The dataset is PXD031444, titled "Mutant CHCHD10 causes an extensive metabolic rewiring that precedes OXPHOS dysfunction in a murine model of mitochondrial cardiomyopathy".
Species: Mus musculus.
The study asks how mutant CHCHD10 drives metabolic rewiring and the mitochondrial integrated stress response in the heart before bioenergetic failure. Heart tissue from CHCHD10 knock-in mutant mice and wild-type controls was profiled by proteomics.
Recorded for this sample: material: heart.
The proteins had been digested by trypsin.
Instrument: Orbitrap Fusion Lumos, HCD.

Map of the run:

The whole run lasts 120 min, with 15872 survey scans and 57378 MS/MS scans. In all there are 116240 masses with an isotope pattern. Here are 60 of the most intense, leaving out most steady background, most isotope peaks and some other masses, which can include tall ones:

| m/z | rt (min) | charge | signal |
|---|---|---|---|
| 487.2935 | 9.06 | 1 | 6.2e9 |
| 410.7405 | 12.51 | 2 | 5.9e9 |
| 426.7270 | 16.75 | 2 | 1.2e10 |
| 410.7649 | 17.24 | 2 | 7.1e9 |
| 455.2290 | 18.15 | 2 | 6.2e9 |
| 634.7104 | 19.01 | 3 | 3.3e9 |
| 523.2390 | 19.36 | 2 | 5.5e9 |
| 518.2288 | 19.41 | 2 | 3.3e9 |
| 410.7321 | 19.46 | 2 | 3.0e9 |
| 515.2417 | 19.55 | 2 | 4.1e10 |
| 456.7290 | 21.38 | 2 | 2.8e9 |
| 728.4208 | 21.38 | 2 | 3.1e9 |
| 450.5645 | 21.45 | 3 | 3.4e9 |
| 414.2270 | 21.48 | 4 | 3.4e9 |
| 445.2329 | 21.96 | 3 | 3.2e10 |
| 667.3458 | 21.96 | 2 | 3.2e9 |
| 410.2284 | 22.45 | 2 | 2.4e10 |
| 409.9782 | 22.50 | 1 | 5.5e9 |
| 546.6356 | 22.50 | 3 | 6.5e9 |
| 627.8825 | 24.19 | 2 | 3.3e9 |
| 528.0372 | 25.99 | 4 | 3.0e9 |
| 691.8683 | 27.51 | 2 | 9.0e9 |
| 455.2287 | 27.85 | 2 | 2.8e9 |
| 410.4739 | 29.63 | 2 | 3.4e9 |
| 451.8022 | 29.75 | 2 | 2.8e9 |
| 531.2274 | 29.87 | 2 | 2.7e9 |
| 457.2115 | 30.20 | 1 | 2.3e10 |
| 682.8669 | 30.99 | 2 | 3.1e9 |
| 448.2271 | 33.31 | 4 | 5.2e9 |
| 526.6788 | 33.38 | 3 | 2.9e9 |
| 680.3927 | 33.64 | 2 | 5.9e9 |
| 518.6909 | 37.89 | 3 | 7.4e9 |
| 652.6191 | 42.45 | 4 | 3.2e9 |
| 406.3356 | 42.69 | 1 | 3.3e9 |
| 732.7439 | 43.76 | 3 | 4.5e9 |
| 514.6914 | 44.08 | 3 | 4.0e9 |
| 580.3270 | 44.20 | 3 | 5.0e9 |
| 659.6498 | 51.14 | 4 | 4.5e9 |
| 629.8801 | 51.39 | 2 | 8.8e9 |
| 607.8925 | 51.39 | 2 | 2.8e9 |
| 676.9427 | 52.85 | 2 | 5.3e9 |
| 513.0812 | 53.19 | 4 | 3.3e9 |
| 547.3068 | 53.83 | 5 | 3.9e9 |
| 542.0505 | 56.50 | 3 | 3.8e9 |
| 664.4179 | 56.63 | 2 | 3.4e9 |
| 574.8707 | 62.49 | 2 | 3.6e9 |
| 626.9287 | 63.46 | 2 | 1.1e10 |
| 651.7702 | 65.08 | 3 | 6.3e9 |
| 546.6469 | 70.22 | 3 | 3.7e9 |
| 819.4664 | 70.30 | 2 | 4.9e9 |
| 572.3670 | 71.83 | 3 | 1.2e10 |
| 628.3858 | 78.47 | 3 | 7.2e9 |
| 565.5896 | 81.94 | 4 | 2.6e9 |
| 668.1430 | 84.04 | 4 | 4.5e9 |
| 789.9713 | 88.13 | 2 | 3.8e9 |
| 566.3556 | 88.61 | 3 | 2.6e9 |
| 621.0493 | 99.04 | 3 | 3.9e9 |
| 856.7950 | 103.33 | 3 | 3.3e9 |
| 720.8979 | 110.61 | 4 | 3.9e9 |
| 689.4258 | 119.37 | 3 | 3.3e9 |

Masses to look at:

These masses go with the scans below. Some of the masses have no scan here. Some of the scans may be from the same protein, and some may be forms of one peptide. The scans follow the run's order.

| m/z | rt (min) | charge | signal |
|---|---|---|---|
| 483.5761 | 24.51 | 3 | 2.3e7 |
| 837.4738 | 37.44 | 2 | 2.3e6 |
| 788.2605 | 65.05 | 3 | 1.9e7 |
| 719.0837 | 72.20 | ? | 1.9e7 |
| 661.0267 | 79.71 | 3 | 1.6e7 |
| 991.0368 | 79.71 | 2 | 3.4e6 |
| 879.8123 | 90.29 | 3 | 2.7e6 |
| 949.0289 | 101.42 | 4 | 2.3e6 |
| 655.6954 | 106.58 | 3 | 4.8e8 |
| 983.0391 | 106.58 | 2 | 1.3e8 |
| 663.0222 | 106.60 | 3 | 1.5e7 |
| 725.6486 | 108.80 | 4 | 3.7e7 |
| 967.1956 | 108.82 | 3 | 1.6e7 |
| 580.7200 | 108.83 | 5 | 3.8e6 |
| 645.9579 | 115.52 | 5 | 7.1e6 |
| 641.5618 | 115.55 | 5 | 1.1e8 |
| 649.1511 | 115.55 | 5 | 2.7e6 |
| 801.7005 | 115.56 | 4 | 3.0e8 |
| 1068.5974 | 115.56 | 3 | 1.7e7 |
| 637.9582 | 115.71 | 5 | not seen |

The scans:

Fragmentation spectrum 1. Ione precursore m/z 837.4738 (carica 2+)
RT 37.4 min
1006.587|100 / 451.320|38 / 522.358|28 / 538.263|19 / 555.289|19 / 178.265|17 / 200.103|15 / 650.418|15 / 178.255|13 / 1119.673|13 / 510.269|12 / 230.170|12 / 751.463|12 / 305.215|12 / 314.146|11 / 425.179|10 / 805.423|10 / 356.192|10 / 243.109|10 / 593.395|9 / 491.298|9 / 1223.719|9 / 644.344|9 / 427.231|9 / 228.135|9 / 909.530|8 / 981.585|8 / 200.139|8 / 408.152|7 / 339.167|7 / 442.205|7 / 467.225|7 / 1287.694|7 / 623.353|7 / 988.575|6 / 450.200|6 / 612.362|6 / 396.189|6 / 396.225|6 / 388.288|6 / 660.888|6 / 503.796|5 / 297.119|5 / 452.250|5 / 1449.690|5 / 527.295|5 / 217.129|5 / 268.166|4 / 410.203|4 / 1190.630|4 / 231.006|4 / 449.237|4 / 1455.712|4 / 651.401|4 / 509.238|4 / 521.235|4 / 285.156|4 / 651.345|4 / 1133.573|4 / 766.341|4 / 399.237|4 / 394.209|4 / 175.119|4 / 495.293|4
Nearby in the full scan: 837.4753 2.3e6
Interpreted peaks: y1 +K[TMTpro] = 451.320, y2 +A = 522.358, y3 +A = 593.395, y4 +G = 650.418, y5 +T = 751.463, y7 +AS = 909.530, y8 +P = 1006.587, y8^2 = 503.796, y9 +I = 1119.673, b3 +GAA = 200.103, b5 +QN = 442.205, b6 +I = 555.289, y8-18 = 988.575, b5-17 = 425.179, b6-17 = 538.263, b7-17 = 651.345, a6 = 527.295, int. NI-28 = 200.139, int. NI = 228.135, int. QN = 243.109, int. AQN = 314.146, int. QNI = 356.192, int. AQNI = 427.231, cleaved tag = 305.215
Suggested sequence: GAAQNIIPASTGAAK[TMTpro]
Estimated probability: 90%
Other contenders: none in contention
Protein: Glyceraldehyde-3-phosphate dehydrogenase (Gapdh, P16858)

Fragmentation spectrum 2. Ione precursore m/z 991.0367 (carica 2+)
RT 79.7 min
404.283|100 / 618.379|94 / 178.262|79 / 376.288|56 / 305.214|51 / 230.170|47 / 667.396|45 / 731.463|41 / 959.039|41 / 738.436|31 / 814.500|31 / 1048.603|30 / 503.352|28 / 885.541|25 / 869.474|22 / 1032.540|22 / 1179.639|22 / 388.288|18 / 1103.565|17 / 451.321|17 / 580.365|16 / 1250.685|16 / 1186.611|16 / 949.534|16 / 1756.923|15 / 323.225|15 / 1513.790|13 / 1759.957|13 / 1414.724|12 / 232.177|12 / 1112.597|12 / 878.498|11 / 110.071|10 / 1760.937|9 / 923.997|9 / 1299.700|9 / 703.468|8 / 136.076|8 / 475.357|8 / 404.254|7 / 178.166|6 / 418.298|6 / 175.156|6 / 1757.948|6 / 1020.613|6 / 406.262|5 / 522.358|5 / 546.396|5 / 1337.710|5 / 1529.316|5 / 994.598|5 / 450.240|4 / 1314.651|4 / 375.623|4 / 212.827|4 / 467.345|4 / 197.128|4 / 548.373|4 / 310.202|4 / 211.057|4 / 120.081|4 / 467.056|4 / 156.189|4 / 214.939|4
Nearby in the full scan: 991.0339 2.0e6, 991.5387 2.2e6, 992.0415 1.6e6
Interpreted peaks: y2 +K[TMTpro]E = 580.365, y3 +S = 667.396, y4 +A = 738.436, y5 +M = 869.474, y6 +Y = 1032.540, y7 +A = 1103.565, b1 +[TMTpro]-V = 404.283, b2 +V = 503.352, b3 +D = 618.379, b4 +L = 731.463, b5 +M[Oxidation] = 878.498, b6 +A = 949.534, b7 +Y = 1112.597, y8-64 = 1186.611, y9-64 = 1299.700, y10-64 = 1414.724, y11-64 = 1513.790, b5-64 = 814.500, b6-64 = 885.541, b7-64 = 1048.603, b8-64 = 1179.639, b9-64 = 1250.685, b10-64 = 1337.710, a1 = 376.288, a2 = 475.357, a4 = 703.468, parent-64^2 = 959.039, Imm-Y = 136.076, cleaved tag = 305.214
Suggested sequence: [TMTpro]-VVDLM[Oxidation]AYMASK[TMTpro]E
Estimated probability: 99%
Other contenders: none in contention
Protein: Glyceraldehyde-3-phosphate dehydrogenase (Gapdh, P16858)

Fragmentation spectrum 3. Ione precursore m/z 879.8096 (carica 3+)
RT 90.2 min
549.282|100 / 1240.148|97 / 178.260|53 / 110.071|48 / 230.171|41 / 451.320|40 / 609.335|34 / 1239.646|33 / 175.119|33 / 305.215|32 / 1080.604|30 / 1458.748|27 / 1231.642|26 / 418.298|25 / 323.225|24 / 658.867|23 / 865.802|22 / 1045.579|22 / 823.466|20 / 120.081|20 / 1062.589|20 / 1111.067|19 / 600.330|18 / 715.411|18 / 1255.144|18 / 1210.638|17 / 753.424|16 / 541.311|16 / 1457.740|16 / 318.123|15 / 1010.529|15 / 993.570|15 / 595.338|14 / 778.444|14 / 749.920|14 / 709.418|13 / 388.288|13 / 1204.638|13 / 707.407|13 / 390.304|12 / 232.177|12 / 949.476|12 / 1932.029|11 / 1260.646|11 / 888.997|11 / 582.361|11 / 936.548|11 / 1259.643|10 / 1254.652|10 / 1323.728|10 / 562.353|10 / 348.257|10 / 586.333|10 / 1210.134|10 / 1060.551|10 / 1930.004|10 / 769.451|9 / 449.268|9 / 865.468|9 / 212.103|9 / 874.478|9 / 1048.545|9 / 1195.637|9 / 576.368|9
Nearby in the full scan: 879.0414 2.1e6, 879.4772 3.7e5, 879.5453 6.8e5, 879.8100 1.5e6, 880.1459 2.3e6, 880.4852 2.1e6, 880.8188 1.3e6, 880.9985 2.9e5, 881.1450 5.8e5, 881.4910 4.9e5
Interpreted peaks: y1 +R = 175.119, y4 +LTC[Carbamidomethyl] = 549.282, y8 = 949.476, y9 +V = 1048.545, y11 +PN = 1259.643, y13 +PT = 1457.740, b1 +[TMTpro]-L = 418.298, b3 +TG = 576.368, b4 +M = 707.407, b5 +A = 778.444, b7^2 +FR = 541.311, y2-17 = 318.123, a1 = 390.304, Imm-F = 120.081, cleaved tag = 305.215, y11 13C = 1260.646, y13 13C = 1458.748
Suggested sequence: [TMTpro]-LTGMAFRVPTPNVSVVDLTC[Carbamidomethyl]R
Estimated probability: 99%
Other contenders: none in contention
Protein: Glyceraldehyde-3-phosphate dehydrogenase (Gapdh, P16858) (or a close relative)

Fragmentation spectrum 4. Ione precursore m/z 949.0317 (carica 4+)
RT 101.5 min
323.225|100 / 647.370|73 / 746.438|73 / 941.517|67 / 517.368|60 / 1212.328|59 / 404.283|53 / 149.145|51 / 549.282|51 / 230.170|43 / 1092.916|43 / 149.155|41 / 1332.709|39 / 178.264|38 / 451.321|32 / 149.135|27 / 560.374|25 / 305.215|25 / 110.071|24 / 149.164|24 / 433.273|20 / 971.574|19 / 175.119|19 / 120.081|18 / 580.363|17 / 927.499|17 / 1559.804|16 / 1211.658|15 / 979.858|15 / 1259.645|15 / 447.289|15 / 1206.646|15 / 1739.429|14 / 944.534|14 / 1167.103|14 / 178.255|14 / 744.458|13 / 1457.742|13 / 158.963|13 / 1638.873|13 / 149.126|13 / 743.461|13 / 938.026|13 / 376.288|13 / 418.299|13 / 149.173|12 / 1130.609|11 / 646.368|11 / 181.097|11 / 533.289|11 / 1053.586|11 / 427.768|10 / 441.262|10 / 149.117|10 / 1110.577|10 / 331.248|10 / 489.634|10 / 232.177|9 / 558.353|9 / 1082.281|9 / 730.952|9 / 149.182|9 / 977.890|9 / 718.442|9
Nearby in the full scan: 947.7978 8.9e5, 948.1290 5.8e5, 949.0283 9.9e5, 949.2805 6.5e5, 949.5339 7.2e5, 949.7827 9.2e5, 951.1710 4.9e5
Relative to scan 3, this peptide measures about 1155.69 Da heavier. The peaks in common include scan 3's y1, y4, y11 and y13.
Interpreted peaks: y1 +R = 175.119, y4 +LTC[Carbamidomethyl] = 549.282, y11 = 1259.645, y13 +PT = 1457.742, y20^2 = 1110.577, y21^2 +L = 1167.103, y23^3 +GK[TMTpro] = 941.517, y24^3 +N[Deamidated] = 979.858, y27^2 +PEL = 1638.873, y27^3 = 1092.916, y28^3 +I = 1130.609, b1 +[TMTpro]-V = 404.283, b2 +I = 517.368, b4 +PE = 743.461, b6 +LN[Deamidated] = 971.574, b8^2 +GK[TMTpro] = 730.952, b15^3 = 746.438, b22^3 = 977.890, b25^3 +VVD = 1082.281, a1 = 376.288, parent-18^4 = 944.534, int. LN[Deamidated]GK[TMTpro] = 718.442, Imm-F = 120.081, cleaved tag = 305.215
Suggested sequence: [TMTpro]-VIPELN[Deamidated]GK[TMTpro]LTGMAFRVPTPNVSVVDLTC[Carbamidomethyl]R
Estimated probability: 90%
Other contenders: none in contention
Protein: Glyceraldehyde-3-phosphate dehydrogenase (Gapdh, P16858)

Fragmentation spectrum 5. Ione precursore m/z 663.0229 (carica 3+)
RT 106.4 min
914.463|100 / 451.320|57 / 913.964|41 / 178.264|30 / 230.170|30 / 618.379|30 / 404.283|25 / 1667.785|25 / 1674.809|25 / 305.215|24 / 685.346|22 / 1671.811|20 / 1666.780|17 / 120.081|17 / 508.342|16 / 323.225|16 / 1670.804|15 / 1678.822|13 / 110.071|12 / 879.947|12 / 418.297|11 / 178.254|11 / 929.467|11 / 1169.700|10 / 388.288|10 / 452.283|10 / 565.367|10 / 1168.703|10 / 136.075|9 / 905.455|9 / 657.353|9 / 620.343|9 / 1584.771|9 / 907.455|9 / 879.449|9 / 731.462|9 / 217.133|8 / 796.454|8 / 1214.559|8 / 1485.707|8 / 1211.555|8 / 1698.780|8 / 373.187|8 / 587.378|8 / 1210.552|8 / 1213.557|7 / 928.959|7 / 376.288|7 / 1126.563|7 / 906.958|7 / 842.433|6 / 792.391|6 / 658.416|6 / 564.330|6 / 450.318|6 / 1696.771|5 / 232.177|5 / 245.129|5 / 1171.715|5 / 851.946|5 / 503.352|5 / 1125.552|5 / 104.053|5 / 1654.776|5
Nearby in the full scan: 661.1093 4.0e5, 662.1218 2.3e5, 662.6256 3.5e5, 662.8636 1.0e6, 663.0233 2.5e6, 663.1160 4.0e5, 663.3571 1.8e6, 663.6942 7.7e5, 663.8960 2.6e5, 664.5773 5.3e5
Interpreted peaks: y7 = 1125.552, y9^2 +LM = 685.346, y11^2 +VD = 792.391, b1 +[TMTpro]-V = 404.283, b2 +V = 503.352, b3 +D = 618.379, b4 +L = 731.462, a1 = 376.288, parent-17^3 = 657.353, Imm-M = 104.053, Imm-Y = 136.075, cleaved tag = 305.215, y7 13C = 1126.563
Suggested sequence: [TMTpro]-VVDLMAYMASK[TMTpro]E plus a sodium ion in place of a proton (+21.982 Da), site not determined
Estimated probability: 35%
Other contenders: none in contention
Protein: Glyceraldehyde-3-phosphate dehydrogenase (Gapdh, P16858), if the peptide is right

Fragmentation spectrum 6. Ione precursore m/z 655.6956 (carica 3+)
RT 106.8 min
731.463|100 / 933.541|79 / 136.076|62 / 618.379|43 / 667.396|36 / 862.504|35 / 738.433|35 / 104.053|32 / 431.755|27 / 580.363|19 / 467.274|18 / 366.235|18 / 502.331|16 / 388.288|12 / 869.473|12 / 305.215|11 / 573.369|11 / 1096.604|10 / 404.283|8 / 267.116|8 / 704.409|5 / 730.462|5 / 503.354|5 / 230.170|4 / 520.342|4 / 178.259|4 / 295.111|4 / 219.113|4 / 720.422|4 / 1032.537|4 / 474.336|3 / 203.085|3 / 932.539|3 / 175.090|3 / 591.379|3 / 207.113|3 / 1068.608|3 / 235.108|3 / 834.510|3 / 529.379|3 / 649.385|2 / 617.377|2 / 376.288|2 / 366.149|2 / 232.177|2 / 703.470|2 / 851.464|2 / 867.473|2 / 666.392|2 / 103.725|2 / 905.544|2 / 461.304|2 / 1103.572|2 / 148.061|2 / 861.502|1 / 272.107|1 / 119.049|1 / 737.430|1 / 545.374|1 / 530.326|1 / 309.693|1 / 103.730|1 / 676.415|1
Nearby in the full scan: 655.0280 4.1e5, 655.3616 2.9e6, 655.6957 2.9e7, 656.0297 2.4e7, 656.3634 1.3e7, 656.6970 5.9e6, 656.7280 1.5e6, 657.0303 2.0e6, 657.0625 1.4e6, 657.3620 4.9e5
Relative to scan 2, this peptide measures about 15.99 Da lighter. Shared peaks include that scan's b3, b4, y2, y3, y4, y5, y6 and y7. Moved by the same mass: scan 2's b5 to 862.504, b6 to 933.541, b7 to 1096.604.
Interpreted peaks: y1 +E = 148.061, y2 +K[TMTpro] = 580.363, y3 +S = 667.396, y4 +A = 738.433, y5 +M = 869.473, y6 +Y = 1032.537, y7 +A = 1103.572, b1 +[TMTpro]-V = 404.283, b2 +V = 503.354, b3 +D = 618.379, b4 +L = 731.463, b5 +M = 862.504, b6 +A = 933.541, b7 +Y = 1096.604, y3-18 = 649.385, y4-18 = 720.422, y5-18 = 851.464, a1 = 376.288, a4 = 703.470, a5 = 834.510, a6 = 905.544, a7 = 1068.608, int. MA-28 = 175.090, int. MA = 203.085, int. AY-28 = 207.113, int. AY = 235.108, int. YM-28 = 267.116, int. YM = 295.111, int. MAY = 366.149, int. SK[TMTpro]-18 = 502.331, int. SK[TMTpro] = 520.342, int. ASK[TMTpro]-18 = 573.369, int. ASK[TMTpro] = 591.379, Imm-M = 104.053, Imm-Y = 136.076, cleaved tag = 305.215
Suggested sequence: [TMTpro]-VVDLMAYMASK[TMTpro]E
Estimated probability: 99%
Other contenders: none in contention
Protein: Glyceraldehyde-3-phosphate dehydrogenase (Gapdh, P16858)

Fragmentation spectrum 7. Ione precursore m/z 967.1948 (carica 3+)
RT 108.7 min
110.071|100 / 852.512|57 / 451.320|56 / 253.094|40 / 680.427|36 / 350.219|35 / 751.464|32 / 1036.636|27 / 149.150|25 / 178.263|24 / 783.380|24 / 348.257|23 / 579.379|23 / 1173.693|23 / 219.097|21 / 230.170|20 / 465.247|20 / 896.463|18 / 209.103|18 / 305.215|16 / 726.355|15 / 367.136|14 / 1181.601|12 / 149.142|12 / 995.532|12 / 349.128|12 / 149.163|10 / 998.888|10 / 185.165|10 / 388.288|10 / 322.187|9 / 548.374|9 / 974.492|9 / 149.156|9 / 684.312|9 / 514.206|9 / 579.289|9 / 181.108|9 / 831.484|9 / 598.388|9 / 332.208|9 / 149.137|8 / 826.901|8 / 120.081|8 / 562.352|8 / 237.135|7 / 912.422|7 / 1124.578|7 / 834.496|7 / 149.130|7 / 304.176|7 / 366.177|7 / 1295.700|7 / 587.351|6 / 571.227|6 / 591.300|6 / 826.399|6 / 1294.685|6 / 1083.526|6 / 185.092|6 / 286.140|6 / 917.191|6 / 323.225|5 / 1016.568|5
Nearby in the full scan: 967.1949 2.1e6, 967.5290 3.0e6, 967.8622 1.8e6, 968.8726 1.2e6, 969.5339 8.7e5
Interpreted peaks: y1 +K[TMTpro] = 451.320, y2 +Q = 579.379, y3 +T = 680.427, y4 +A = 751.464, y5 +T = 852.512, y7 +AI = 1036.636, y8 +H = 1173.693, y8^2 = 587.351, b3 +VIH = 350.219, b4 +D = 465.247, b5 +N = 579.289, b6 +F = 726.355, b7 +G = 783.380, b8 +I = 896.463, b9 +V = 995.532, b10 +E = 1124.578, b11 +G = 1181.601, b11^2 = 591.300, b12 +L = 1294.685, y2-17 = 562.352, y5-18 = 834.496, b3-18 = 332.208, a2 = 185.165, int. HA-28 = 181.108, int. HA = 209.103, int. VH = 237.135, int. HD = 253.094, int. VEG = 286.140, int. HAI = 322.187, int. IHD = 366.177, int. HDN = 367.136, int. HDNF = 514.206, Imm-H = 110.071, Imm-F = 120.081, cleaved tag = 305.215, b12 13C = 1295.700
Suggested sequence: VIHDNFGIVEGLMTTVHAITATQK[TMTpro]
Estimated probability: 99%
Other contenders: none in contention
Protein: Glyceraldehyde-3-phosphate dehydrogenase (Gapdh, P16858)

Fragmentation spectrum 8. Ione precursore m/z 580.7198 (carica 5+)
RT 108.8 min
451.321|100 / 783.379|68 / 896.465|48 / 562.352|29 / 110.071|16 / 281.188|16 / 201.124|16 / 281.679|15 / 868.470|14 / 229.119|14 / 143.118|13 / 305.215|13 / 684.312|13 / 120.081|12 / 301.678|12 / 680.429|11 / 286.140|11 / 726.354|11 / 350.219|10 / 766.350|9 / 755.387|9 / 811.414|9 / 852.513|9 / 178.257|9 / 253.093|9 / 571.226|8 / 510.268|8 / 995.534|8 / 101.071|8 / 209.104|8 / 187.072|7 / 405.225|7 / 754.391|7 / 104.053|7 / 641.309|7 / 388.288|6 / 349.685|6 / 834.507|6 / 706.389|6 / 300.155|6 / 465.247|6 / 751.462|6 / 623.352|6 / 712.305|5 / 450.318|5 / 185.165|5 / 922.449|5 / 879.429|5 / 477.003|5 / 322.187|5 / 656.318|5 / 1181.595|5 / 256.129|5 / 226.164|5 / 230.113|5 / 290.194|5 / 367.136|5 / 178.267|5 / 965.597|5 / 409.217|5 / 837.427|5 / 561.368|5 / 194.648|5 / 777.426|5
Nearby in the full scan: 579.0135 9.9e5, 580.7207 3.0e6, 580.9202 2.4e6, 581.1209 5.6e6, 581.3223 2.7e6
The same neutral mass as scan 7, in a different charge state and at about the same time. Recurring here: scan 7's b7, b8, b9, b11, y1, y3, y4 and y5.
Interpreted peaks: y1 +K[TMTpro] = 451.321, y1^2 = 226.164, y2^2 +Q = 290.194, y3 +T = 680.429, y4 +A = 751.462, y5 +T = 852.513, y6 +I = 965.597, b3 +VIH = 350.219, b4 +D = 465.247, b6 +NF = 726.354, b7 +G = 783.379, b8 +I = 896.465, b9 +V = 995.534, b11 +EG = 1181.595, y2-18 = 561.368, y2-17 = 562.352, y2-17^2 = 281.679, y5-18 = 834.507, b7-17 = 766.350, b8-17 = 879.429, a2 = 185.165, a7 = 755.387, a8 = 868.470, int. EG = 187.072, int. TV = 201.124, int. HA = 209.104, int. VE = 229.119, int. TQ = 230.113, int. HD = 253.093, int. VEG = 286.140, int. EGL = 300.155, int. HAI = 322.187, int. HDN = 367.136, Imm-Q = 101.071, Imm-M = 104.053, Imm-H = 110.071, Imm-F = 120.081, cleaved tag = 305.215
Suggested sequence: VIHDNFGIVEGLMTTVHAITATQK[TMTpro]
Estimated probability: 99%
Other contenders: none in contention
Protein: Glyceraldehyde-3-phosphate dehydrogenase (Gapdh, P16858)

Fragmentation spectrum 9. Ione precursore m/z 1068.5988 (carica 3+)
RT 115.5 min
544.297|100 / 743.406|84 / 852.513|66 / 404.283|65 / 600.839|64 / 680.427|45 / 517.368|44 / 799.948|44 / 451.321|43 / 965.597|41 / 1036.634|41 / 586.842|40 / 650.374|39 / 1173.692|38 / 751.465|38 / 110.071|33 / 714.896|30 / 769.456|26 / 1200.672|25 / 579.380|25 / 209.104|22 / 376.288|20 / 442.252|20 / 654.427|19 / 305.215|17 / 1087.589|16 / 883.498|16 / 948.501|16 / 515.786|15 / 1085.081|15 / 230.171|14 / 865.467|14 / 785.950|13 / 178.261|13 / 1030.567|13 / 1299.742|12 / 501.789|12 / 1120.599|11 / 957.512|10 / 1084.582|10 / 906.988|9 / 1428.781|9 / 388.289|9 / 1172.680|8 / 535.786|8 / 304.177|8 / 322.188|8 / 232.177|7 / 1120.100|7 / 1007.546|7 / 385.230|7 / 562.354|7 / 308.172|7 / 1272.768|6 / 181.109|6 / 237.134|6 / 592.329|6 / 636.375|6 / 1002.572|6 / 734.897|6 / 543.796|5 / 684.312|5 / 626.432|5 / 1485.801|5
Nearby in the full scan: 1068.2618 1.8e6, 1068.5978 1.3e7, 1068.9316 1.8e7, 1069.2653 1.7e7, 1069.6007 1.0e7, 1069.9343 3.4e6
Relative to scan 8, this peptide measures about 304.21 Da heavier. Recurring here: scan 8's y1, y3, y4, y5 and y6. Shifted by that mass: that scan's b3 to 654.427, b4 to 769.456, b6 to 1030.567, b7 to 1087.589, b8 to 1200.672.
Interpreted peaks: y1 +K[TMTpro] = 451.321, y2 +Q = 579.380, y3 +T = 680.427, y4 +A = 751.465, y5 +T = 852.513, y6 +I = 965.597, y7 +A = 1036.634, y8 +H = 1173.692, y9 +V = 1272.768, b1 +[TMTpro]-V = 404.283, b2 +I = 517.368, b3 +H = 654.427, b4 +D = 769.456, b4^2 = 385.230, b5 +N = 883.498, b5^2 = 442.252, b6 +F = 1030.567, b6^2 = 515.786, b7 +G = 1087.589, b7^2 = 544.297, b8 +I = 1200.672, b8^2 = 600.839, b9 +V = 1299.742, b9^2 = 650.374, b10 +E = 1428.781, b10^2 = 714.896, b11 +G = 1485.801, b11^2 = 743.406, b12^2 +L = 799.948, b13^2 +M = 865.467, b17^2 = 1084.582, b18^2 +A = 1120.100, y2-17 = 562.354, b7-17^2 = 535.786, b8-17^2 = 592.329, b11-17^2 = 734.897, b14-18^2 = 906.988, b15-18^2 = 957.512, b16-17^2 = 1007.546, a1 = 376.288, a3 = 626.432, a6 = 1002.572, a8 = 1172.680, int. HA-28 = 181.109, int. HA = 209.104, int. VH = 237.134, int. VHA = 308.172, int. HAI = 322.188, Imm-H = 110.071, cleaved tag = 305.215, b17^2 13C = 1085.081, b18^2 13C = 1120.599
Suggested sequence: [TMTpro]-VIHDNFGIVEGLMTTVHAITATQK[TMTpro]
Estimated probability: 99%
Other contenders: none in contention
Protein: Glyceraldehyde-3-phosphate dehydrogenase (Gapdh, P16858)

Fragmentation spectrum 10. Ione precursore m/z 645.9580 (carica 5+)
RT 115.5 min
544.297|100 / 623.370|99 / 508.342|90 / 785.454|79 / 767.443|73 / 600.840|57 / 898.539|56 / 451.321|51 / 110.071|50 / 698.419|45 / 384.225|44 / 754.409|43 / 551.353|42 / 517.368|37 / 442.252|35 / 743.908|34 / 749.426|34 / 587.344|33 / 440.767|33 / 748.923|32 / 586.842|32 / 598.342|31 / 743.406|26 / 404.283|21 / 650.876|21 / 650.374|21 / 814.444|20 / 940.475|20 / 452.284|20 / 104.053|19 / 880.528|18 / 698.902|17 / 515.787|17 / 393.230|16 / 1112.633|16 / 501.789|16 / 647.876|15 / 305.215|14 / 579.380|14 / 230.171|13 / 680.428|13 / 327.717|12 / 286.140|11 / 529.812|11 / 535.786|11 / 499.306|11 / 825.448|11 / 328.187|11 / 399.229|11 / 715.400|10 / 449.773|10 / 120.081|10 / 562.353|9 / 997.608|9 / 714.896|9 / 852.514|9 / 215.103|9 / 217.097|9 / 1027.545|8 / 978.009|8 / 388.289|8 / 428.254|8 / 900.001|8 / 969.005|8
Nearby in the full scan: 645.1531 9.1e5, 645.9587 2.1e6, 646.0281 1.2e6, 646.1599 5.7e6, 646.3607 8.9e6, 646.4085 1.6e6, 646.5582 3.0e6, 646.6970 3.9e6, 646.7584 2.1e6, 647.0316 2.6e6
Interpreted peaks: no assignments
Suggested sequence: none found

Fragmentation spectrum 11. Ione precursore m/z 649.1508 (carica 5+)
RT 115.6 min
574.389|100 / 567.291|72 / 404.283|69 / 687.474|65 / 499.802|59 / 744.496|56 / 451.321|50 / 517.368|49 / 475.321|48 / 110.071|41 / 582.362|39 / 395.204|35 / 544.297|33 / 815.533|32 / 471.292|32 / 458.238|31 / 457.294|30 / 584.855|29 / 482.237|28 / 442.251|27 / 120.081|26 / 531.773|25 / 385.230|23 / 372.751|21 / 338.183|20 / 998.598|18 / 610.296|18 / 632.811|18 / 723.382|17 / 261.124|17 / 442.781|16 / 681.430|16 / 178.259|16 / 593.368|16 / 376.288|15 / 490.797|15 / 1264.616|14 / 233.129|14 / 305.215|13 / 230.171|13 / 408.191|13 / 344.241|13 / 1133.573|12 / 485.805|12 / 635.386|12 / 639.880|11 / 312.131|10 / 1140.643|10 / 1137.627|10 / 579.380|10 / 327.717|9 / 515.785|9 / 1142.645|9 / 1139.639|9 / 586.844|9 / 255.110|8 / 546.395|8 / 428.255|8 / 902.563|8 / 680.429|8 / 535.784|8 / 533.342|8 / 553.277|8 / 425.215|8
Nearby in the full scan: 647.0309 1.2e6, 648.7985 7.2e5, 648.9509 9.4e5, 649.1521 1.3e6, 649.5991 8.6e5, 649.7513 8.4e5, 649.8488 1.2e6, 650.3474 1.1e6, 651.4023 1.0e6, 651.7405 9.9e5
Interpreted peaks: no assignments
Suggested sequence: no peptide assigned

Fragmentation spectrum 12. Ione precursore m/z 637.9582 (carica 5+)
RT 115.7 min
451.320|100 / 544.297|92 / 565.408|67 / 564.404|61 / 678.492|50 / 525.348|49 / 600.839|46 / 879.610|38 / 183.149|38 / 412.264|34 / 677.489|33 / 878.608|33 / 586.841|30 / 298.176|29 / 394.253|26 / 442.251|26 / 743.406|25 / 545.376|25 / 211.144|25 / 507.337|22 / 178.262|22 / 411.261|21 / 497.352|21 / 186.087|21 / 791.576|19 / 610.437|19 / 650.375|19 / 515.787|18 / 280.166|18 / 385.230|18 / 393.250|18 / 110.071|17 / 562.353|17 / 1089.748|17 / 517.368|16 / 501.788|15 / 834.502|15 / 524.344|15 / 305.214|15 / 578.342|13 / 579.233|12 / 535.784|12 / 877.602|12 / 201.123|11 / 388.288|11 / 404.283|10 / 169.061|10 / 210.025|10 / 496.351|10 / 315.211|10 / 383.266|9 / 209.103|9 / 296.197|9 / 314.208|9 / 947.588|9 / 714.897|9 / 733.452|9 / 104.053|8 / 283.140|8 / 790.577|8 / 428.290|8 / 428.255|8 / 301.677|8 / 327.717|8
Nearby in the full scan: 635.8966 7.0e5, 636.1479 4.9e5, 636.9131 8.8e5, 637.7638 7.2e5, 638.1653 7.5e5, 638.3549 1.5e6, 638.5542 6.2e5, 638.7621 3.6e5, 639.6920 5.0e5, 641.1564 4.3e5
Compared with scan 9, this peptide measures about 18.02 Da lighter. The peaks in common include that scan's b5^2, b6^2, b7^2, b8^2, b9^2, b10^2, b11^2 and y1. Shifted by that mass: scan 9's y4 to 733.452, y5 to 834.502, y6 to 947.588.
Interpreted peaks: y1 +K[TMTpro] = 451.320, y4 +AT[Dehydrated]Q = 733.452, y5 +T = 834.502, y6 +I = 947.588, y8^2 +HA = 578.342, b1 +[TMTpro]-V = 404.283, b2 +I = 517.368, b3^2 +H = 327.717, b4^2 +D = 385.230, b5^2 +N = 442.251, b6^2 +F = 515.787, b7^2 +G = 544.297, b8^2 +I = 600.839, b9^2 +V = 650.375, b10^2 +E = 714.897, b11^2 +G = 743.406, y2-17 = 562.353, b7-17^2 = 535.784, int. AT[Dehydrated]Q = 283.140, Imm-M = 104.053, Imm-H = 110.071, cleaved tag = 305.214
Suggested sequence: [TMTpro]-VIHDNFGIVEGLMTTVHAITAT[Dehydrated]QK[TMTpro]
Estimated probability: 75%
Other contenders: [TMTpro]-VIHDNFGIVEGLMTTVHAIT[Dehydrated]ATQK[TMTpro] - 15%
Too few site-determining ions to place the modification firmly.
Protein: Glyceraldehyde-3-phosphate dehydrogenase (Gapdh, P16858)

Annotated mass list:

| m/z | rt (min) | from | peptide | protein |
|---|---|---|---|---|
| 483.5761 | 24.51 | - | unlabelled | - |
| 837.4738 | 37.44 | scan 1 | GAAQNIIPASTGAAK[TMTpro] | Gapdh |
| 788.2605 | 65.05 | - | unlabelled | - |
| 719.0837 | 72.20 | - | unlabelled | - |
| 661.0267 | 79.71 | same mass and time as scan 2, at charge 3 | [TMTpro]-VVDLM[Oxidation]AYMASK[TMTpro]E | Gapdh |
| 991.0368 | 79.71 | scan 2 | [TMTpro]-VVDLM[Oxidation]AYMASK[TMTpro]E | Gapdh |
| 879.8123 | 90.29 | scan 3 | [TMTpro]-LTGMAFRVPTPNVSVVDLTC[Carbamidomethyl]R | Gapdh (or a close relative) |
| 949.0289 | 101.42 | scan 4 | [TMTpro]-VIPELN[Deamidated]GK[TMTpro]LTGMAFRVPTPNVSVVDLTC[Carbamidomethyl]R | Gapdh |
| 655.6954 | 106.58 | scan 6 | [TMTpro]-VVDLMAYMASK[TMTpro]E | Gapdh |
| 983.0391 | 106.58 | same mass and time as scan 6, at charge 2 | [TMTpro]-VVDLMAYMASK[TMTpro]E | Gapdh |
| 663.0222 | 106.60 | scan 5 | [TMTpro]-VVDLMAYMASK[TMTpro]E with a sodium ion in place of a proton (+21.982 Da); the site is not settled (only a guess) | Gapdh, if the peptide is right |
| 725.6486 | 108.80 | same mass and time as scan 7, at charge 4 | VIHDNFGIVEGLMTTVHAITATQK[TMTpro] | Gapdh |
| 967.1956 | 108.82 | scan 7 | VIHDNFGIVEGLMTTVHAITATQK[TMTpro] | Gapdh |
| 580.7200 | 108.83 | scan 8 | VIHDNFGIVEGLMTTVHAITATQK[TMTpro] | Gapdh |
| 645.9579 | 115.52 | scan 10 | unlabelled | - |
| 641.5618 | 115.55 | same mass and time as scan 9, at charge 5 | [TMTpro]-VIHDNFGIVEGLMTTVHAITATQK[TMTpro] | Gapdh |
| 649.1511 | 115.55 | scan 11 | unlabelled | - |
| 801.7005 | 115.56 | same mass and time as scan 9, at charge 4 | [TMTpro]-VIHDNFGIVEGLMTTVHAITATQK[TMTpro] | Gapdh |
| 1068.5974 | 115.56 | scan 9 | [TMTpro]-VIHDNFGIVEGLMTTVHAITATQK[TMTpro] | Gapdh |
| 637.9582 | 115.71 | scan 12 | [TMTpro]-VIHDNFGIVEGLMTTVHAITAT[Dehydrated]QK[TMTpro] (site uncertain) | Gapdh |

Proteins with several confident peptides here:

- Scans 1, 2, 3, 4, 6, 7, 8, 9 and 12: 5 peptides of Glyceraldehyde-3-phosphate dehydrogenase (Gapdh, P16858). These scans cover residues 161-184, 199-213, 218-246 and 322-333 of its 333 residues. 1 of the peptides could also come from a close relative. Scan 5 may belong here too.